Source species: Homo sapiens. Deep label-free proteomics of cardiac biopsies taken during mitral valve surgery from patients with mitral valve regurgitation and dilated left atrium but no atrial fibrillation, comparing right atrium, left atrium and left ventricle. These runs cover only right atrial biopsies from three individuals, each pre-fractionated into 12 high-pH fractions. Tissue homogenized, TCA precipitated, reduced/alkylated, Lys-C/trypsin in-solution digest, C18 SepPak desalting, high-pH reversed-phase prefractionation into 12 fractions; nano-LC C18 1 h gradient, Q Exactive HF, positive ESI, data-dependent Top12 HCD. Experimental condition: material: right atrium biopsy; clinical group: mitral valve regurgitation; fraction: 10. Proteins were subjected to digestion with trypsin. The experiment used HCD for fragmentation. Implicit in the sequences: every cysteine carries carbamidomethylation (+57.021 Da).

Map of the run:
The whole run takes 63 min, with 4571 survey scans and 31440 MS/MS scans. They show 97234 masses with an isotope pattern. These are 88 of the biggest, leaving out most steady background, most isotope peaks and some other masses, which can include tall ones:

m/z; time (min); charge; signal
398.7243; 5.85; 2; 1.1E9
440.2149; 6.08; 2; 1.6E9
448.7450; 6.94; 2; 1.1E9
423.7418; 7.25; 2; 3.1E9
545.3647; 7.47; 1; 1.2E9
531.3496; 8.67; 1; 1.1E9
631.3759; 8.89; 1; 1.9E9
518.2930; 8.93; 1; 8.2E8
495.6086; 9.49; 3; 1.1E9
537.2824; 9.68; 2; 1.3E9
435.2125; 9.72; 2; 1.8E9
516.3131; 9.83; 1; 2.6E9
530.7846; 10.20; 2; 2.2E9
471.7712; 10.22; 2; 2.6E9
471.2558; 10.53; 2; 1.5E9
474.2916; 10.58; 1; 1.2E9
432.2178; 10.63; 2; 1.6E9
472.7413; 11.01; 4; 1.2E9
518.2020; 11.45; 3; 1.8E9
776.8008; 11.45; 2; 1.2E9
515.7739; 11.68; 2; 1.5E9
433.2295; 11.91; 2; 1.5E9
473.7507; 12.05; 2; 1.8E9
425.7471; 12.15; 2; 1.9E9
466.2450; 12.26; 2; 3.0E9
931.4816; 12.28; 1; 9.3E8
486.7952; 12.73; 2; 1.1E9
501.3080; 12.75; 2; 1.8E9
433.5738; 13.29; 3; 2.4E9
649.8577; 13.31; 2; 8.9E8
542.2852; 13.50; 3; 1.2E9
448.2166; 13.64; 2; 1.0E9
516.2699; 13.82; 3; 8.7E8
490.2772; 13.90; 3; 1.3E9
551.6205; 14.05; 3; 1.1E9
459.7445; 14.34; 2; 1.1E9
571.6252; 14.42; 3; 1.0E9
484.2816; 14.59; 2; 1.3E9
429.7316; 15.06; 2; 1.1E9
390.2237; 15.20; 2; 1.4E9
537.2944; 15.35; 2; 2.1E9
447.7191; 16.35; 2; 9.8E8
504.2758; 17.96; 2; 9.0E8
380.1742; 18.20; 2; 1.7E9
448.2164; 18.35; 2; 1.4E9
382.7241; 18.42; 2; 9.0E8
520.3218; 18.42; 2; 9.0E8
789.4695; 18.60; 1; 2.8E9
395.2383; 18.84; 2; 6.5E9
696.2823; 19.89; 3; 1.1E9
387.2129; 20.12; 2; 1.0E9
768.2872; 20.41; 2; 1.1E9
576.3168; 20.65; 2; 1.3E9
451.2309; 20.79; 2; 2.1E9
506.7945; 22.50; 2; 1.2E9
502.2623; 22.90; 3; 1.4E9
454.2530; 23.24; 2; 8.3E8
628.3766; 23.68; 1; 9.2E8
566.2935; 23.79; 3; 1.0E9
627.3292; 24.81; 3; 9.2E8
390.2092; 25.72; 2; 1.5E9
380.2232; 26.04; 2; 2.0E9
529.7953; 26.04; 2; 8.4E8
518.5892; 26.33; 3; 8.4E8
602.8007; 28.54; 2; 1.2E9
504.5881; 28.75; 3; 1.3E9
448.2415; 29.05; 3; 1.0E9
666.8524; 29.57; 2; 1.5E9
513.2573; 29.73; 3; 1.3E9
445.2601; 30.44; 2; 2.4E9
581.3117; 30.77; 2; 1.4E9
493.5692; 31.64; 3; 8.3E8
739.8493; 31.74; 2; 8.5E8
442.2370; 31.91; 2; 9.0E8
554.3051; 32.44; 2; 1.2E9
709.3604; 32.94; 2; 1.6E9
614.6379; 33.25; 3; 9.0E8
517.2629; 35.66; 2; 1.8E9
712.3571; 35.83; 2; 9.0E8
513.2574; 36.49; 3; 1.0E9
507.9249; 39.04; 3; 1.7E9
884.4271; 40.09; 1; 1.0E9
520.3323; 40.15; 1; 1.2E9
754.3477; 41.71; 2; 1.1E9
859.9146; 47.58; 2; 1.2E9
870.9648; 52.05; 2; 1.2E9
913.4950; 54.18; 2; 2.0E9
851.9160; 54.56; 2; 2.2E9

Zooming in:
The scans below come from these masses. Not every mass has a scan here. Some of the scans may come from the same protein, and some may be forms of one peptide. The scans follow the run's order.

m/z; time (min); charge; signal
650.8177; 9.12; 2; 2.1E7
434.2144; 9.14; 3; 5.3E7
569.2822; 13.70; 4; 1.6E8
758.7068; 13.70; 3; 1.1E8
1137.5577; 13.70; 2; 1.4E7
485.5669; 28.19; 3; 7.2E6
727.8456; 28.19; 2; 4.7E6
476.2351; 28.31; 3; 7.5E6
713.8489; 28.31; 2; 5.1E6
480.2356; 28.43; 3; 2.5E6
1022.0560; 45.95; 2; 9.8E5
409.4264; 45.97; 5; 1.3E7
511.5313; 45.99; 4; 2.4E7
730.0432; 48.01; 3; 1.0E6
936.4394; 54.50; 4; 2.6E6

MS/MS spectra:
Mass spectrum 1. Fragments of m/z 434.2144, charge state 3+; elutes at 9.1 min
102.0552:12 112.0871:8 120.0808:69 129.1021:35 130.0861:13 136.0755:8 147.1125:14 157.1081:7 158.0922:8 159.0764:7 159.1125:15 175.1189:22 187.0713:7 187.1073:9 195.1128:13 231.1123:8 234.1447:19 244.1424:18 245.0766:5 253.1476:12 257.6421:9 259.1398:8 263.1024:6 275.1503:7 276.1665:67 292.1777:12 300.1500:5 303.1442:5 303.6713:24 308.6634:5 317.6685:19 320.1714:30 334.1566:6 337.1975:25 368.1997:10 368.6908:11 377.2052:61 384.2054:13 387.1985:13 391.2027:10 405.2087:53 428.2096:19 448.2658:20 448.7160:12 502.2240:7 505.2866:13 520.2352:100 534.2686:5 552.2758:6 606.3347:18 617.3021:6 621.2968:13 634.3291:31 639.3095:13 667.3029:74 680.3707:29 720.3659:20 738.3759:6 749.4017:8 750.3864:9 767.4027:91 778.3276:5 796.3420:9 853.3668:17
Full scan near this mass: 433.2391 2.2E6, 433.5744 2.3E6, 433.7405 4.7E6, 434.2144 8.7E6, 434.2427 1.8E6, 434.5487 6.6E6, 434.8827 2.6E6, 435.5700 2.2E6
Fragment assignments:
102.0552 → Imm-E
112.0871 → Imm-R-NH3
120.0808 → Imm-F
136.0755 → Imm-Y
157.1081 → y(1)-H2O
158.0922 → y(1)-NH3
159.0764 → int(GE-CO)
175.1189 → y(1)
187.0713 → int(GE)
244.1424 → b(4)-H2O++
245.0766 → int(DE)
253.1476 → b(4)++
259.1398 → y(2)-NH3
263.1024 → int(FD)
276.1665 → y(2)
292.1777 → a(2)
303.1442 → b(2)-NH3
308.6634 → b(5)-H2O++
317.6685 → b(5)++
320.1714 → b(2)
334.1566 → y(5)++
387.1985 → y(3)-H2O
391.2027 → b(6)++
405.2087 → y(3)
428.2096 → precursor-H2O+++
448.2658 → b(3)
448.7160 → b(7)++
502.2240 → y(4)-H2O
505.2866 → b(4)
520.2352 → y(4)
606.3347 → a(5)
617.3021 → b(5)-NH3
634.3291 → b(5)
667.3029 → y(5)
796.3420 → y(6)
853.3668 → y(7)
Peptide call: RYKGEFDETR - 99%
Protein: Myomesin-1 (MYOM1, P52179)

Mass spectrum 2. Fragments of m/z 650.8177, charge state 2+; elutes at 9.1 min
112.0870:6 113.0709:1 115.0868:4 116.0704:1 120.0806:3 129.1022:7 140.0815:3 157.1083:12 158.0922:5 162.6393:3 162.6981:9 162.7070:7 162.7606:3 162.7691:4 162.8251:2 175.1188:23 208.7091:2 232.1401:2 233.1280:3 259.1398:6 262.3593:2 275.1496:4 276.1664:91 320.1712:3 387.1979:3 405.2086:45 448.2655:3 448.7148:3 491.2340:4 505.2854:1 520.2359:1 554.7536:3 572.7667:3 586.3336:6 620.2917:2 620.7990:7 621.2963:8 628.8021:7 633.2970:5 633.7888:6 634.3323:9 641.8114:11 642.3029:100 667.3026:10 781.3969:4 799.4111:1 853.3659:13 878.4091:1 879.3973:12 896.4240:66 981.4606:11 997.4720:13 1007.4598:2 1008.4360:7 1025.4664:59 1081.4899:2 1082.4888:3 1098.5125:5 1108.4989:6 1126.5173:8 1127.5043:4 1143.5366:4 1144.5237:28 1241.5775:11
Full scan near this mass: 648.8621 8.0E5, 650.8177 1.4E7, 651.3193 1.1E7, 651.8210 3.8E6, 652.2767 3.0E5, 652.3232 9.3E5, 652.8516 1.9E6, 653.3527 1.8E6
Same neutral mass as scan 1, at another charge and at about the same time. Recurring here: that scan's b(5), b(7)++, y(1), y(2), y(3), y(4), y(5) and y(7).
Fragment assignments:
112.0870 → Imm-R-NH3
120.0806 → Imm-F
157.1083 → y(1)-H2O
158.0922 → y(1)-NH3
175.1188 → y(1)
259.1398 → y(2)-NH3
276.1664 → y(2)
320.1712 → b(2)
387.1979 → y(3)-H2O
405.2086 → y(3)
448.2655 → b(3)
448.7148 → b(7)++
491.2340 → y(8)++
505.2854 → b(4)
520.2359 → y(4)
554.7536 → b(9)-H2O++
572.7667 → y(9)++
634.3323 → b(5)
641.8114 → precursor-H2O++
642.3029 → precursor-NH3++
667.3026 → y(5)
781.3969 → b(6)
853.3659 → y(7)
878.4091 → b(7)-H2O
879.3973 → b(7)-NH3
896.4240 → b(7)
981.4606 → y(8)
997.4720 → a(8)
1007.4598 → b(8)-H2O
1008.4360 → b(8)-NH3
1025.4664 → b(8)
1098.5125 → a(9)
1108.4989 → b(9)-H2O
1126.5173 → b(9)
1127.5043 → y(9)-NH3
1144.5237 → y(9)
Peptide call: RYKGEFDETR - 99%
Protein: Myomesin-1 (MYOM1, P52179)

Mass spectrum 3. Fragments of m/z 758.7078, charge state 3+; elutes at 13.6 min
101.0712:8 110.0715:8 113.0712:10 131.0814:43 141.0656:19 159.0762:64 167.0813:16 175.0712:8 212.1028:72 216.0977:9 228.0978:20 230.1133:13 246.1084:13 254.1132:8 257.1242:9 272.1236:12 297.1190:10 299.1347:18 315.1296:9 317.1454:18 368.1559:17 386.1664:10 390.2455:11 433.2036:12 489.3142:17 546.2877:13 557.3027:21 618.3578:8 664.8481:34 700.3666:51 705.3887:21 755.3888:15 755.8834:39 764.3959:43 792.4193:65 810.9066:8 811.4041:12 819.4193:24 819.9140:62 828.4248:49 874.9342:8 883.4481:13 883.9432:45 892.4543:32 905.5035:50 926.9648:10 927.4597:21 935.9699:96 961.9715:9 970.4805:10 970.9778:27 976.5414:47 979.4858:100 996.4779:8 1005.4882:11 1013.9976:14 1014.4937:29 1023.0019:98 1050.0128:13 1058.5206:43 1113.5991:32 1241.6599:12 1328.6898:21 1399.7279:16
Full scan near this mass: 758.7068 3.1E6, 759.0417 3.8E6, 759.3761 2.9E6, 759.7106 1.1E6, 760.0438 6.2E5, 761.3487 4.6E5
Fragment assignments:
101.0712 → Imm-Q
110.0715 → Imm-H
131.0814 → a(2)
141.0656 → b(2)-H2O
159.0762 → b(2)
175.0712 → int(SS)
212.1028 → b(3)-H2O
216.0977 → int(SQ)
228.0978 → int(SAS-H2O)
230.1133 → b(3)
246.1084 → int(SAS)
257.1242 → int(QQ)
299.1347 → b(4)-H2O
317.1454 → b(4)
386.1664 → b(5)-H2O
390.2455 → y(3)
489.3142 → y(4)
557.3027 → y(10)++
618.3578 → y(5)
664.8481 → y(12)++
700.3666 → y(13)++
705.3887 → y(6)
755.3888 → y(14)-H2O++
755.8834 → y(14)-NH3++
764.3959 → y(14)++
792.4193 → y(7)
819.4193 → y(15)-H2O++
819.9140 → y(15)-NH3++
828.4248 → y(15)++
883.4481 → y(16)-H2O++
883.9432 → y(16)-NH3++
892.4543 → y(16)++
905.5035 → y(8)
926.9648 → y(17)-H2O++
927.4597 → y(17)-NH3++
935.9699 → y(17)++
970.4805 → y(18)-H2O++
970.9778 → y(18)-NH3++
976.5414 → y(9)
979.4858 → y(18)++
1013.9976 → y(19)-H2O++
1014.4937 → y(19)-NH3++
1023.0019 → y(19)++
1050.0128 → y(20)-NH3++
1058.5206 → y(20)++
1113.5991 → y(10)
1241.6599 → y(11)
1328.6898 → y(12)
1399.7279 → y(13)
Peptide call: ASASSSQQQASQHALSSEVSRK - 99%
Protein: Myomesin-1 (MYOM1, P52179)

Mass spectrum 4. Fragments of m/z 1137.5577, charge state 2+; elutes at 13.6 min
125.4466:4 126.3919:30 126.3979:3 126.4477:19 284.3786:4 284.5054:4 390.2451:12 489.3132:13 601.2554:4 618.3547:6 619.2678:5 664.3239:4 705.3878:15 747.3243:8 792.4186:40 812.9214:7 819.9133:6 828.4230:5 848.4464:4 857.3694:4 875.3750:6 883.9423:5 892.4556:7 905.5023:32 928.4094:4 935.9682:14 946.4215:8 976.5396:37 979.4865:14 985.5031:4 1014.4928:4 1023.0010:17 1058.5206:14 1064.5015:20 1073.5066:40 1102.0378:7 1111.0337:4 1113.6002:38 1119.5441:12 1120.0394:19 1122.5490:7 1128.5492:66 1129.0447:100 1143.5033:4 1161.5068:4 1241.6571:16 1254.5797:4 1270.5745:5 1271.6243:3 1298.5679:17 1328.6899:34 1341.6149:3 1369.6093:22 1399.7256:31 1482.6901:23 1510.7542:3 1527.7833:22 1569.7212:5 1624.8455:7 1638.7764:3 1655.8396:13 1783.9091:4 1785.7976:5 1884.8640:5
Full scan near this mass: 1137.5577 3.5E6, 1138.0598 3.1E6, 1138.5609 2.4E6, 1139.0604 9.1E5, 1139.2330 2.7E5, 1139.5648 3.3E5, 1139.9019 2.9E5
The same neutral mass as scan 3, at another charge and at about the same time. The peaks in common include scan 3's y(12), y(13), y(15)++, y(16)++, y(17)++, y(18)++, y(19)++ and y(20)++.
Fragment assignments:
390.2451 → y(3)
489.3132 → y(4)
601.2554 → b(7)-H2O
618.3547 → y(5)
619.2678 → b(7)
705.3878 → y(6)
747.3243 → b(8)
792.4186 → y(7)
819.9133 → y(15)-NH3++
828.4230 → y(15)++
857.3694 → b(9)-H2O
875.3750 → b(9)
883.9423 → y(16)-NH3++
892.4556 → y(16)++
905.5023 → y(8)
928.4094 → b(10)-H2O
935.9682 → y(17)++
946.4215 → b(10)
976.5396 → y(9)
979.4865 → y(18)++
1014.4928 → y(19)-NH3++
1023.0010 → y(19)++
1058.5206 → y(20)++
1064.5015 → b(21)++
1102.0378 → y(21)++
1113.6002 → y(10)
1128.5492 → precursor-H2O++
1129.0447 → precursor-NH3++
1143.5033 → b(12)-H2O
1161.5068 → b(12)
1241.6571 → y(11)
1270.5745 → a(13)
1298.5679 → b(13)
1328.6899 → y(12)
1341.6149 → a(14)
1369.6093 → b(14)
1399.7256 → y(13)
1482.6901 → b(15)
1510.7542 → y(14)-NH3
1527.7833 → y(14)
1569.7212 → b(16)
1655.8396 → y(15)
1783.9091 → y(16)
1785.7976 → b(18)
1884.8640 → b(19)
Peptide call: ASASSSQQQASQHALSSEVSRK - 99%
Protein: Myomesin-1 (MYOM1, P52179)

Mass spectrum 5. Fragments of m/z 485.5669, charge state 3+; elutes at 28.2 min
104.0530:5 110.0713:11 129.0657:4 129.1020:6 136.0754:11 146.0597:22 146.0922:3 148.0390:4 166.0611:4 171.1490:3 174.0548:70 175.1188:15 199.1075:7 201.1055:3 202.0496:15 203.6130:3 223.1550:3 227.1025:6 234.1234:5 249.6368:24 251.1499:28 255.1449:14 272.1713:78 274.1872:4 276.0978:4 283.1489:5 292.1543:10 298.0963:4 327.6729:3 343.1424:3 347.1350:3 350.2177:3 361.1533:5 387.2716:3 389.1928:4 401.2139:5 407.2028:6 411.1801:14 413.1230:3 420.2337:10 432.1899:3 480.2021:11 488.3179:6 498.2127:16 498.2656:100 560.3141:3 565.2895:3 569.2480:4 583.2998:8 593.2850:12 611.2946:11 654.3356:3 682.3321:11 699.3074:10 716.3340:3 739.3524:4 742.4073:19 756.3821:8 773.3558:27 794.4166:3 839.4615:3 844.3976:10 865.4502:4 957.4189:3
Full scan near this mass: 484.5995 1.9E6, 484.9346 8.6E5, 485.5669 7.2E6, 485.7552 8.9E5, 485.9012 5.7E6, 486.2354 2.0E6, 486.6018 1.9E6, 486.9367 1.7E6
Fragment assignments:
110.0713 → Imm-H
129.0657 → int(AG)
175.1188 → y(1)
199.1075 → int(PE-CO)
223.1550 → a(2)
227.1025 → int(PE)
249.6368 → y(4)++
251.1499 → b(2)
255.1449 → y(2)-NH3
272.1713 → y(2)
276.0978 → int(GW[+31.9898])
298.0963 → int(HC)
343.1424 → int(CSI-H2O)
347.1350 → int(AGW[+31.9898])
361.1533 → int(CSI)
401.2139 → y(3)
411.1801 → b(3)
432.1899 → int(CSIA)
480.2021 → b(4)-H2O
498.2127 → b(4)
498.2656 → y(4)
583.2998 → a(5)
593.2850 → b(5)-H2O
611.2946 → b(5)
654.3356 → a(6)
682.3321 → b(6)
699.3074 → y(5)-NH3
716.3340 → y(5)
739.3524 → b(7)
773.3558 → y(6)
844.3976 → y(7)
957.4189 → b(8)
Peptide call: LHCSIAGW[+31.9898]PEPR - 90%
Protein: Myomesin-1 (MYOM1, P52179)

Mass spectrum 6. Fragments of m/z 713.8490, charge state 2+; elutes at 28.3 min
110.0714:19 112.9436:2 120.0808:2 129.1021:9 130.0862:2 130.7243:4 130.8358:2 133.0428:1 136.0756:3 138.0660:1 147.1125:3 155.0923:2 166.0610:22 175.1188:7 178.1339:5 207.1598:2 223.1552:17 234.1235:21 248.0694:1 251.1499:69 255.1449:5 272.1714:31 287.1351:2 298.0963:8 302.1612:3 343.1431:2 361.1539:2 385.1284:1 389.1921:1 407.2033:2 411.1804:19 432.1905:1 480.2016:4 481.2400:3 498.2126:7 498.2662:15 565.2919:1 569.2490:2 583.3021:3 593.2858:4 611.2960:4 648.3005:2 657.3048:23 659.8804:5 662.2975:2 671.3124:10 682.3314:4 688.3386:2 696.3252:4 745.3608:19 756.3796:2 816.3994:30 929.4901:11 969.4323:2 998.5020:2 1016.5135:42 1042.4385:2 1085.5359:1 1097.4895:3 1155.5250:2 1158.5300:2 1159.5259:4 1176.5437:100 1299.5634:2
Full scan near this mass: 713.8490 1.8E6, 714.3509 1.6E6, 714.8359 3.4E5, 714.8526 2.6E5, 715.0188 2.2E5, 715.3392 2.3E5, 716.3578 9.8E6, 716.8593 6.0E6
Against scan 5, this peptide measures about 28.00 Da lighter. The peaks in common include scan 5's b(2), b(3), b(4), b(5), b(6), y(1), y(2) and y(4). Shifted by that mass: scan 5's y(5) to 688.3386, y(6) to 745.3608, y(7) to 816.3994.
Fragment assignments:
110.0714 → Imm-H
133.0428 → Imm-C(cam)
175.1188 → y(1)
223.1552 → a(2)
248.0694 → int(CS)
251.1499 → b(2)
255.1449 → y(2)-NH3
272.1714 → y(2)
298.0963 → int(HC)
343.1431 → int(CSI-H2O)
361.1539 → int(CSI)
385.1284 → int(HCS)
411.1804 → b(3)
432.1905 → int(CSIA)
480.2016 → b(4)-H2O
481.2400 → y(4)-NH3
498.2126 → b(4)
498.2662 → y(4)
583.3021 → a(5)
593.2858 → b(5)-H2O
611.2960 → b(5)
648.3005 → y(11)-H2O++
657.3048 → y(11)++
671.3124 → y(5)-NH3
682.3314 → b(6)
688.3386 → y(5)
745.3608 → y(6)
816.3994 → y(7)
929.4901 → y(8)
998.5020 → y(9)-H2O
1016.5135 → y(9)
1155.5250 → b(10)
1158.5300 → y(10)-H2O
1159.5259 → y(10)-NH3
1176.5437 → y(10)
Peptide call: LHCSIAGW[+3.9949]PEPR - 90%
Protein: Myomesin-1 (MYOM1, P52179)

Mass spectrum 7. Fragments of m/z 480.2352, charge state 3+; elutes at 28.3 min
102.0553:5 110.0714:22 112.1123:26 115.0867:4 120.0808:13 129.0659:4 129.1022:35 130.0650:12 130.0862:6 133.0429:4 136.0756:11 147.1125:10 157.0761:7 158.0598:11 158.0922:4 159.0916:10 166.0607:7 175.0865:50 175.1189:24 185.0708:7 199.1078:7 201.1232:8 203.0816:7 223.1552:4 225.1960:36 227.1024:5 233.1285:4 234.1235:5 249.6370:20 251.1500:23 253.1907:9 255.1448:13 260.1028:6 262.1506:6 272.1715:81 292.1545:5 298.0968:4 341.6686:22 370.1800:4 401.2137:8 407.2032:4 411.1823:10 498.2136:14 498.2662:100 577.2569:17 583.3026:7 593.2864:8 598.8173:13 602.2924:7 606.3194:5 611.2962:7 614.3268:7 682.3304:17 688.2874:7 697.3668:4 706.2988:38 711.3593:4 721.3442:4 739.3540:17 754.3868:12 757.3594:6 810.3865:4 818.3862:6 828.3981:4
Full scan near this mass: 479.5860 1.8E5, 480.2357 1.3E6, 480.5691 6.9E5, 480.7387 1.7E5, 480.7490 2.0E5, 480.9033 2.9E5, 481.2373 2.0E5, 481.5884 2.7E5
Compared with scan 6, this peptide measures about 12.00 Da heavier. The peaks in common include scan 6's b(2), b(3), b(4), b(5), b(6), y(1), y(2) and y(4). Moved by the same mass: that scan's y(6) to 757.3594, y(7) to 828.3981.
Fragment assignments:
102.0553 → Imm-E
110.0714 → Imm-H
129.0659 → int(AG)
133.0429 → Imm-C(cam)
158.0922 → y(1)-NH3
159.0916 → Imm-W
175.1189 → y(1)
199.1078 → int(PE-CO)
201.1232 → int(SI)
223.1552 → a(2)
227.1024 → int(PE)
249.6370 → y(4)++
251.1500 → b(2)
255.1448 → y(2)-NH3
260.1028 → int(GW[+15.9949])
272.1715 → y(2)
298.0968 → int(HC)
341.6686 → b(6)++
370.1800 → b(7)++
401.2137 → y(3)
411.1823 → b(3)
498.2136 → b(4)
498.2662 → y(4)
583.3026 → a(5)
593.2864 → b(5)-H2O
611.2962 → b(5)
682.3304 → b(6)
711.3593 → a(7)
721.3442 → b(7)-H2O
739.3540 → b(7)
757.3594 → y(6)
810.3865 → y(7)-H2O
828.3981 → y(7)
Peptide call: LHCSIAGW[+15.9949]PEPR - 75%
Protein: Myomesin-1 (MYOM1, P52179), if the peptide is right

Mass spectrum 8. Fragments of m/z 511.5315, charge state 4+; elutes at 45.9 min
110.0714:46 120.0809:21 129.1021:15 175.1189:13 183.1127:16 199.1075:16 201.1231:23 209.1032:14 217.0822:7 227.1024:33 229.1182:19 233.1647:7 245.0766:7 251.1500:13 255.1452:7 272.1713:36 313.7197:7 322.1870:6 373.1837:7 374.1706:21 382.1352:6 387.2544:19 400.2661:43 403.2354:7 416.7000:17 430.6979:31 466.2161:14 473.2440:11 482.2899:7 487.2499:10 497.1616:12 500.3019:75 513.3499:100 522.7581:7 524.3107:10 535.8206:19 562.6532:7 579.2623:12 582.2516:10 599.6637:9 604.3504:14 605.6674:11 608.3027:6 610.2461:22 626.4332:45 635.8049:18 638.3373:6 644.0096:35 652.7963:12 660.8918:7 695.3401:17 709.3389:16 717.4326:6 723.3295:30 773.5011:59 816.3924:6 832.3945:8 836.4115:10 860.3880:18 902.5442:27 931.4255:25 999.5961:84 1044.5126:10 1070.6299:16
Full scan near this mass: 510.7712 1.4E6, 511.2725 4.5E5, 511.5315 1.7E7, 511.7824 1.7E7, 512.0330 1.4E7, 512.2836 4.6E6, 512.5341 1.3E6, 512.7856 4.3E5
Fragment assignments:
110.0714 → Imm-H
120.0809 → Imm-F
175.1189 → y(1)
199.1075 → int(PE-CO)
201.1231 → a(2)
209.1032 → int(HA)
217.0822 → int(N[+0.9840]E-CO)
227.1024 → int(PE)
229.1182 → b(2)
245.0766 → int(N[+0.9840]E)
251.1500 → int(HL)
255.1452 → y(2)-NH3
272.1713 → y(2)
313.7197 → y(5)++
322.1870 → int(LHA)
374.1706 → int(PEF)
382.1352 → int(EDH)
387.2544 → y(6)++
400.2661 → y(3)
403.2354 → y(10)+++
497.1616 → int(N[+0.9840]EDH)
500.3019 → y(8)++
513.3499 → y(4)
522.7581 → b(9)++
524.3107 → y(13)+++
535.8206 → y(9)++
562.6532 → y(14)+++
582.2516 → a(5)
604.3504 → y(10)++
605.6674 → y(15)+++
610.2461 → b(5)
626.4332 → y(5)
635.8049 → b(11)++
644.0096 → y(16)+++
660.8918 → y(11)++
709.3389 → b(12)++
717.4326 → y(12)++
723.3295 → b(6)
773.5011 → y(6)
836.4115 → b(7)
902.5442 → y(7)
999.5961 → y(8)
1044.5126 → b(9)
1070.6299 → y(9)
Peptide call: LN[+0.9840]EDHLLHAPEFIIKPR - 98%
Protein: Myomesin-1 (MYOM1, P52179)

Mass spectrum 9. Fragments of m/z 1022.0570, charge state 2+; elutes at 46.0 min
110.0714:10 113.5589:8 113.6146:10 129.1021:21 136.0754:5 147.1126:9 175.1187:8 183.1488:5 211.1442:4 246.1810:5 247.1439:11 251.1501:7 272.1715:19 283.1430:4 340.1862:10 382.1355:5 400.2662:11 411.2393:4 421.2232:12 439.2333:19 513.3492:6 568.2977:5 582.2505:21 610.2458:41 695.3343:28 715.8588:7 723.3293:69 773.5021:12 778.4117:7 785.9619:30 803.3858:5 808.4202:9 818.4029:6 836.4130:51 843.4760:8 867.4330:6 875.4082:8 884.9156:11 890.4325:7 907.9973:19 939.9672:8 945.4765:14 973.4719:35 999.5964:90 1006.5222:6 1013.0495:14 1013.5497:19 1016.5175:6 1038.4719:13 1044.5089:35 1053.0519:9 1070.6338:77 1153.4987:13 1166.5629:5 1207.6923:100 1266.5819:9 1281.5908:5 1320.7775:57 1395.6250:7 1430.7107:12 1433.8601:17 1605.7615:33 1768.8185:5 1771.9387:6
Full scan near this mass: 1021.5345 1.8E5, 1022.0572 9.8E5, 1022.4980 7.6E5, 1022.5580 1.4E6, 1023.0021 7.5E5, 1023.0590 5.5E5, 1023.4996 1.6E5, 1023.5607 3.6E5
The same neutral mass as scan 8, in a different charge state and at about the same time. Shared peaks include scan 8's b(9), y(1), y(2), y(3), y(4), y(6), y(8) and y(9).
Fragment assignments:
110.0714 → Imm-H
175.1187 → y(1)
251.1501 → int(HL)
272.1715 → y(2)
382.1355 → int(EDH)
400.2662 → y(3)
513.3492 → y(4)
582.2505 → a(5)
610.2458 → b(5)
695.3343 → a(6)
723.3293 → b(6)
773.5021 → y(6)
785.9619 → y(13)++
808.4202 → a(7)
818.4029 → b(7)-H2O
836.4130 → b(7)
843.4760 → y(14)++
907.9973 → y(15)++
945.4765 → a(8)
973.4719 → b(8)
999.5964 → y(8)
1013.0495 → precursor-H2O++
1013.5497 → precursor-H2O++ isotope
1016.5175 → a(9)
1044.5089 → b(9)
1070.6338 → y(9)
1207.6923 → y(10)
1320.7775 → y(11)
1433.8601 → y(12)
1771.9387 → b(15)
Peptide call: LN[+0.9840]EDHLLHAPEFIIKPR - 98%
Protein: Myomesin-1 (MYOM1, P52179)

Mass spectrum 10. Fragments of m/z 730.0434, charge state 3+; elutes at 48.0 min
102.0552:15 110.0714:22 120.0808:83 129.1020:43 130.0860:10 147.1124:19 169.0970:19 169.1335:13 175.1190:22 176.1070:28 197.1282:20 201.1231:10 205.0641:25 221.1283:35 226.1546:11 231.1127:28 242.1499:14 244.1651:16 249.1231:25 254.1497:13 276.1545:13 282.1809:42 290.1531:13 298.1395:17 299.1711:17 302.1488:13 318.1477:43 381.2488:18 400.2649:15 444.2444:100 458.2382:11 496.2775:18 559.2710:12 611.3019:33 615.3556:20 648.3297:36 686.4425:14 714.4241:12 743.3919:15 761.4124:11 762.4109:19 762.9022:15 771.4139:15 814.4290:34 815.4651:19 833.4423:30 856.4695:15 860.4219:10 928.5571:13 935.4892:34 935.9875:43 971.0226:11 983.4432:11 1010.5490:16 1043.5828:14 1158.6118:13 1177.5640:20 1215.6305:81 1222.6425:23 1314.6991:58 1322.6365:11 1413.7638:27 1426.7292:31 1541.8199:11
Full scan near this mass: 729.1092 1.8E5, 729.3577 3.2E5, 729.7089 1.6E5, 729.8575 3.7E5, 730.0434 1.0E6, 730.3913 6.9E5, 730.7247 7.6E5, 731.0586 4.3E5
Fragment assignments:
102.0552 → Imm-E
120.0808 → Imm-F
129.1020 → y(1)-H2O
130.0860 → y(1)-NH3
147.1124 → y(1)
205.0641 → b(2)
242.1499 → int(VAA)
254.1497 → b(3)-CH4SO
276.1545 → y(2)
290.1531 → a(3)
298.1395 → int(PAE)
302.1488 → int(GFP)
318.1477 → b(3)
444.2444 → y(4)
458.2382 → b(5)-CH4SO
559.2710 → y(5)
743.3919 → y(7)
814.4290 → y(8)
833.4423 → y(16)++
935.4892 → y(18)++
935.9875 → y(18)++ isotope
1010.5490 → y(10)
1177.5640 → b(11)
Peptide call: M[+15.9949]GIGFPSRVSEPVAALDPAEK picked at isotope +1 - 99%
Protein: Myomesin-1 (MYOM1, P52179)

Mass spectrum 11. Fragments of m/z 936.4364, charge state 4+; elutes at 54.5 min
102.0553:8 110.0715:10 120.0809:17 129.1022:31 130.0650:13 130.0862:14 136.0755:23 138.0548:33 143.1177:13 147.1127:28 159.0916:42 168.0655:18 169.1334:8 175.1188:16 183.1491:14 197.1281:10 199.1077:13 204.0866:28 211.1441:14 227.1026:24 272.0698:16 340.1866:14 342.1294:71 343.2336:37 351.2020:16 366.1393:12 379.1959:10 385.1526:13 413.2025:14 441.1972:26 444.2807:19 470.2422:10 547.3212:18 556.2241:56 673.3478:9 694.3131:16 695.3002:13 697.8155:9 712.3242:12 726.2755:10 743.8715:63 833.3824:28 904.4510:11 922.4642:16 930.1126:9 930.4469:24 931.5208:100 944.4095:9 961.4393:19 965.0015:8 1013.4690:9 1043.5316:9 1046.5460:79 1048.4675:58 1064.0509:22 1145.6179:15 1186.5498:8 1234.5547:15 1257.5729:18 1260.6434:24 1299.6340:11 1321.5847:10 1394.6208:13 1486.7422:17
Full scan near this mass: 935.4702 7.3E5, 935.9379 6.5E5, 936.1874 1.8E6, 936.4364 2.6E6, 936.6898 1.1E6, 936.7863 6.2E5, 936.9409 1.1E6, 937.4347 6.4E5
Fragment assignments:
102.0553 → Imm-E
120.0809 → Imm-F
129.1022 → y(1)-H2O
130.0862 → y(1)-NH3
136.0755 → Imm-Y
147.1127 → y(1)
159.0916 → Imm-W
343.2336 → y(3)
379.1959 → b(4)-NH3
413.2025 → int(DTPV)
444.2807 → y(4)
673.3478 → y(6)
694.3131 → b(8)-H2O
695.3002 → b(8)-NH3
712.3242 → b(8)
833.3824 → y(7)
904.4510 → b(10)-H2O
922.4642 → b(10)
944.4095 → y(8)-NH3
961.4393 → y(8)
1048.4675 → y(9)
1234.5547 → y(10)
1321.5847 → y(11)
Peptide call: QPAVDGGSPILGYFIDKCEVGTDSWSQCNDTPVK picked at isotope +2 - 90%
Protein: Myomesin-1 (MYOM1, P52179)

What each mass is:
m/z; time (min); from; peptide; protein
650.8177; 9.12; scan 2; RYKGEFDETR; MYOM1
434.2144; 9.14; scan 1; RYKGEFDETR; MYOM1
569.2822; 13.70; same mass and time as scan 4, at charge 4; ASASSSQQQASQHALSSEVSRK; MYOM1
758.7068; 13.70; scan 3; ASASSSQQQASQHALSSEVSRK; MYOM1
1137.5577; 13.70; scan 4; ASASSSQQQASQHALSSEVSRK; MYOM1
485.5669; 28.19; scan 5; LHCSIAGW[+31.9898]PEPR; MYOM1
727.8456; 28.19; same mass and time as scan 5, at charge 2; LHCSIAGW[+31.9898]PEPR; MYOM1
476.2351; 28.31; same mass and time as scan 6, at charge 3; LHCSIAGW[+3.9949]PEPR; MYOM1
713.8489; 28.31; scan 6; LHCSIAGW[+3.9949]PEPR; MYOM1
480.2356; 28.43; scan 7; LHCSIAGW[+15.9949]PEPR (uncertain); MYOM1, if the peptide is right
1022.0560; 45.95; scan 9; LN[+0.9840]EDHLLHAPEFIIKPR; MYOM1
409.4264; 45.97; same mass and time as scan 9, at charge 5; LN[+0.9840]EDHLLHAPEFIIKPR; MYOM1
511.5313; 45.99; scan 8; LN[+0.9840]EDHLLHAPEFIIKPR; MYOM1
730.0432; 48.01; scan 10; M[+15.9949]GIGFPSRVSEPVAALDPAEK picked at isotope +1; MYOM1
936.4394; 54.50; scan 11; QPAVDGGSPILGYFIDKCEVGTDSWSQCNDTPVK picked at isotope +2; MYOM1

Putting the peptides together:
- Scans 1, 2, 3, 4, 5, 6, 8, 9, 10 and 11: 6 peptides of Myomesin-1 (MYOM1, P52179). These scans cover residues 64-85, 268-284, 296-307, 371-380, 532-565 and 590-610 of its 1685 residues. Scan 7 may belong here too.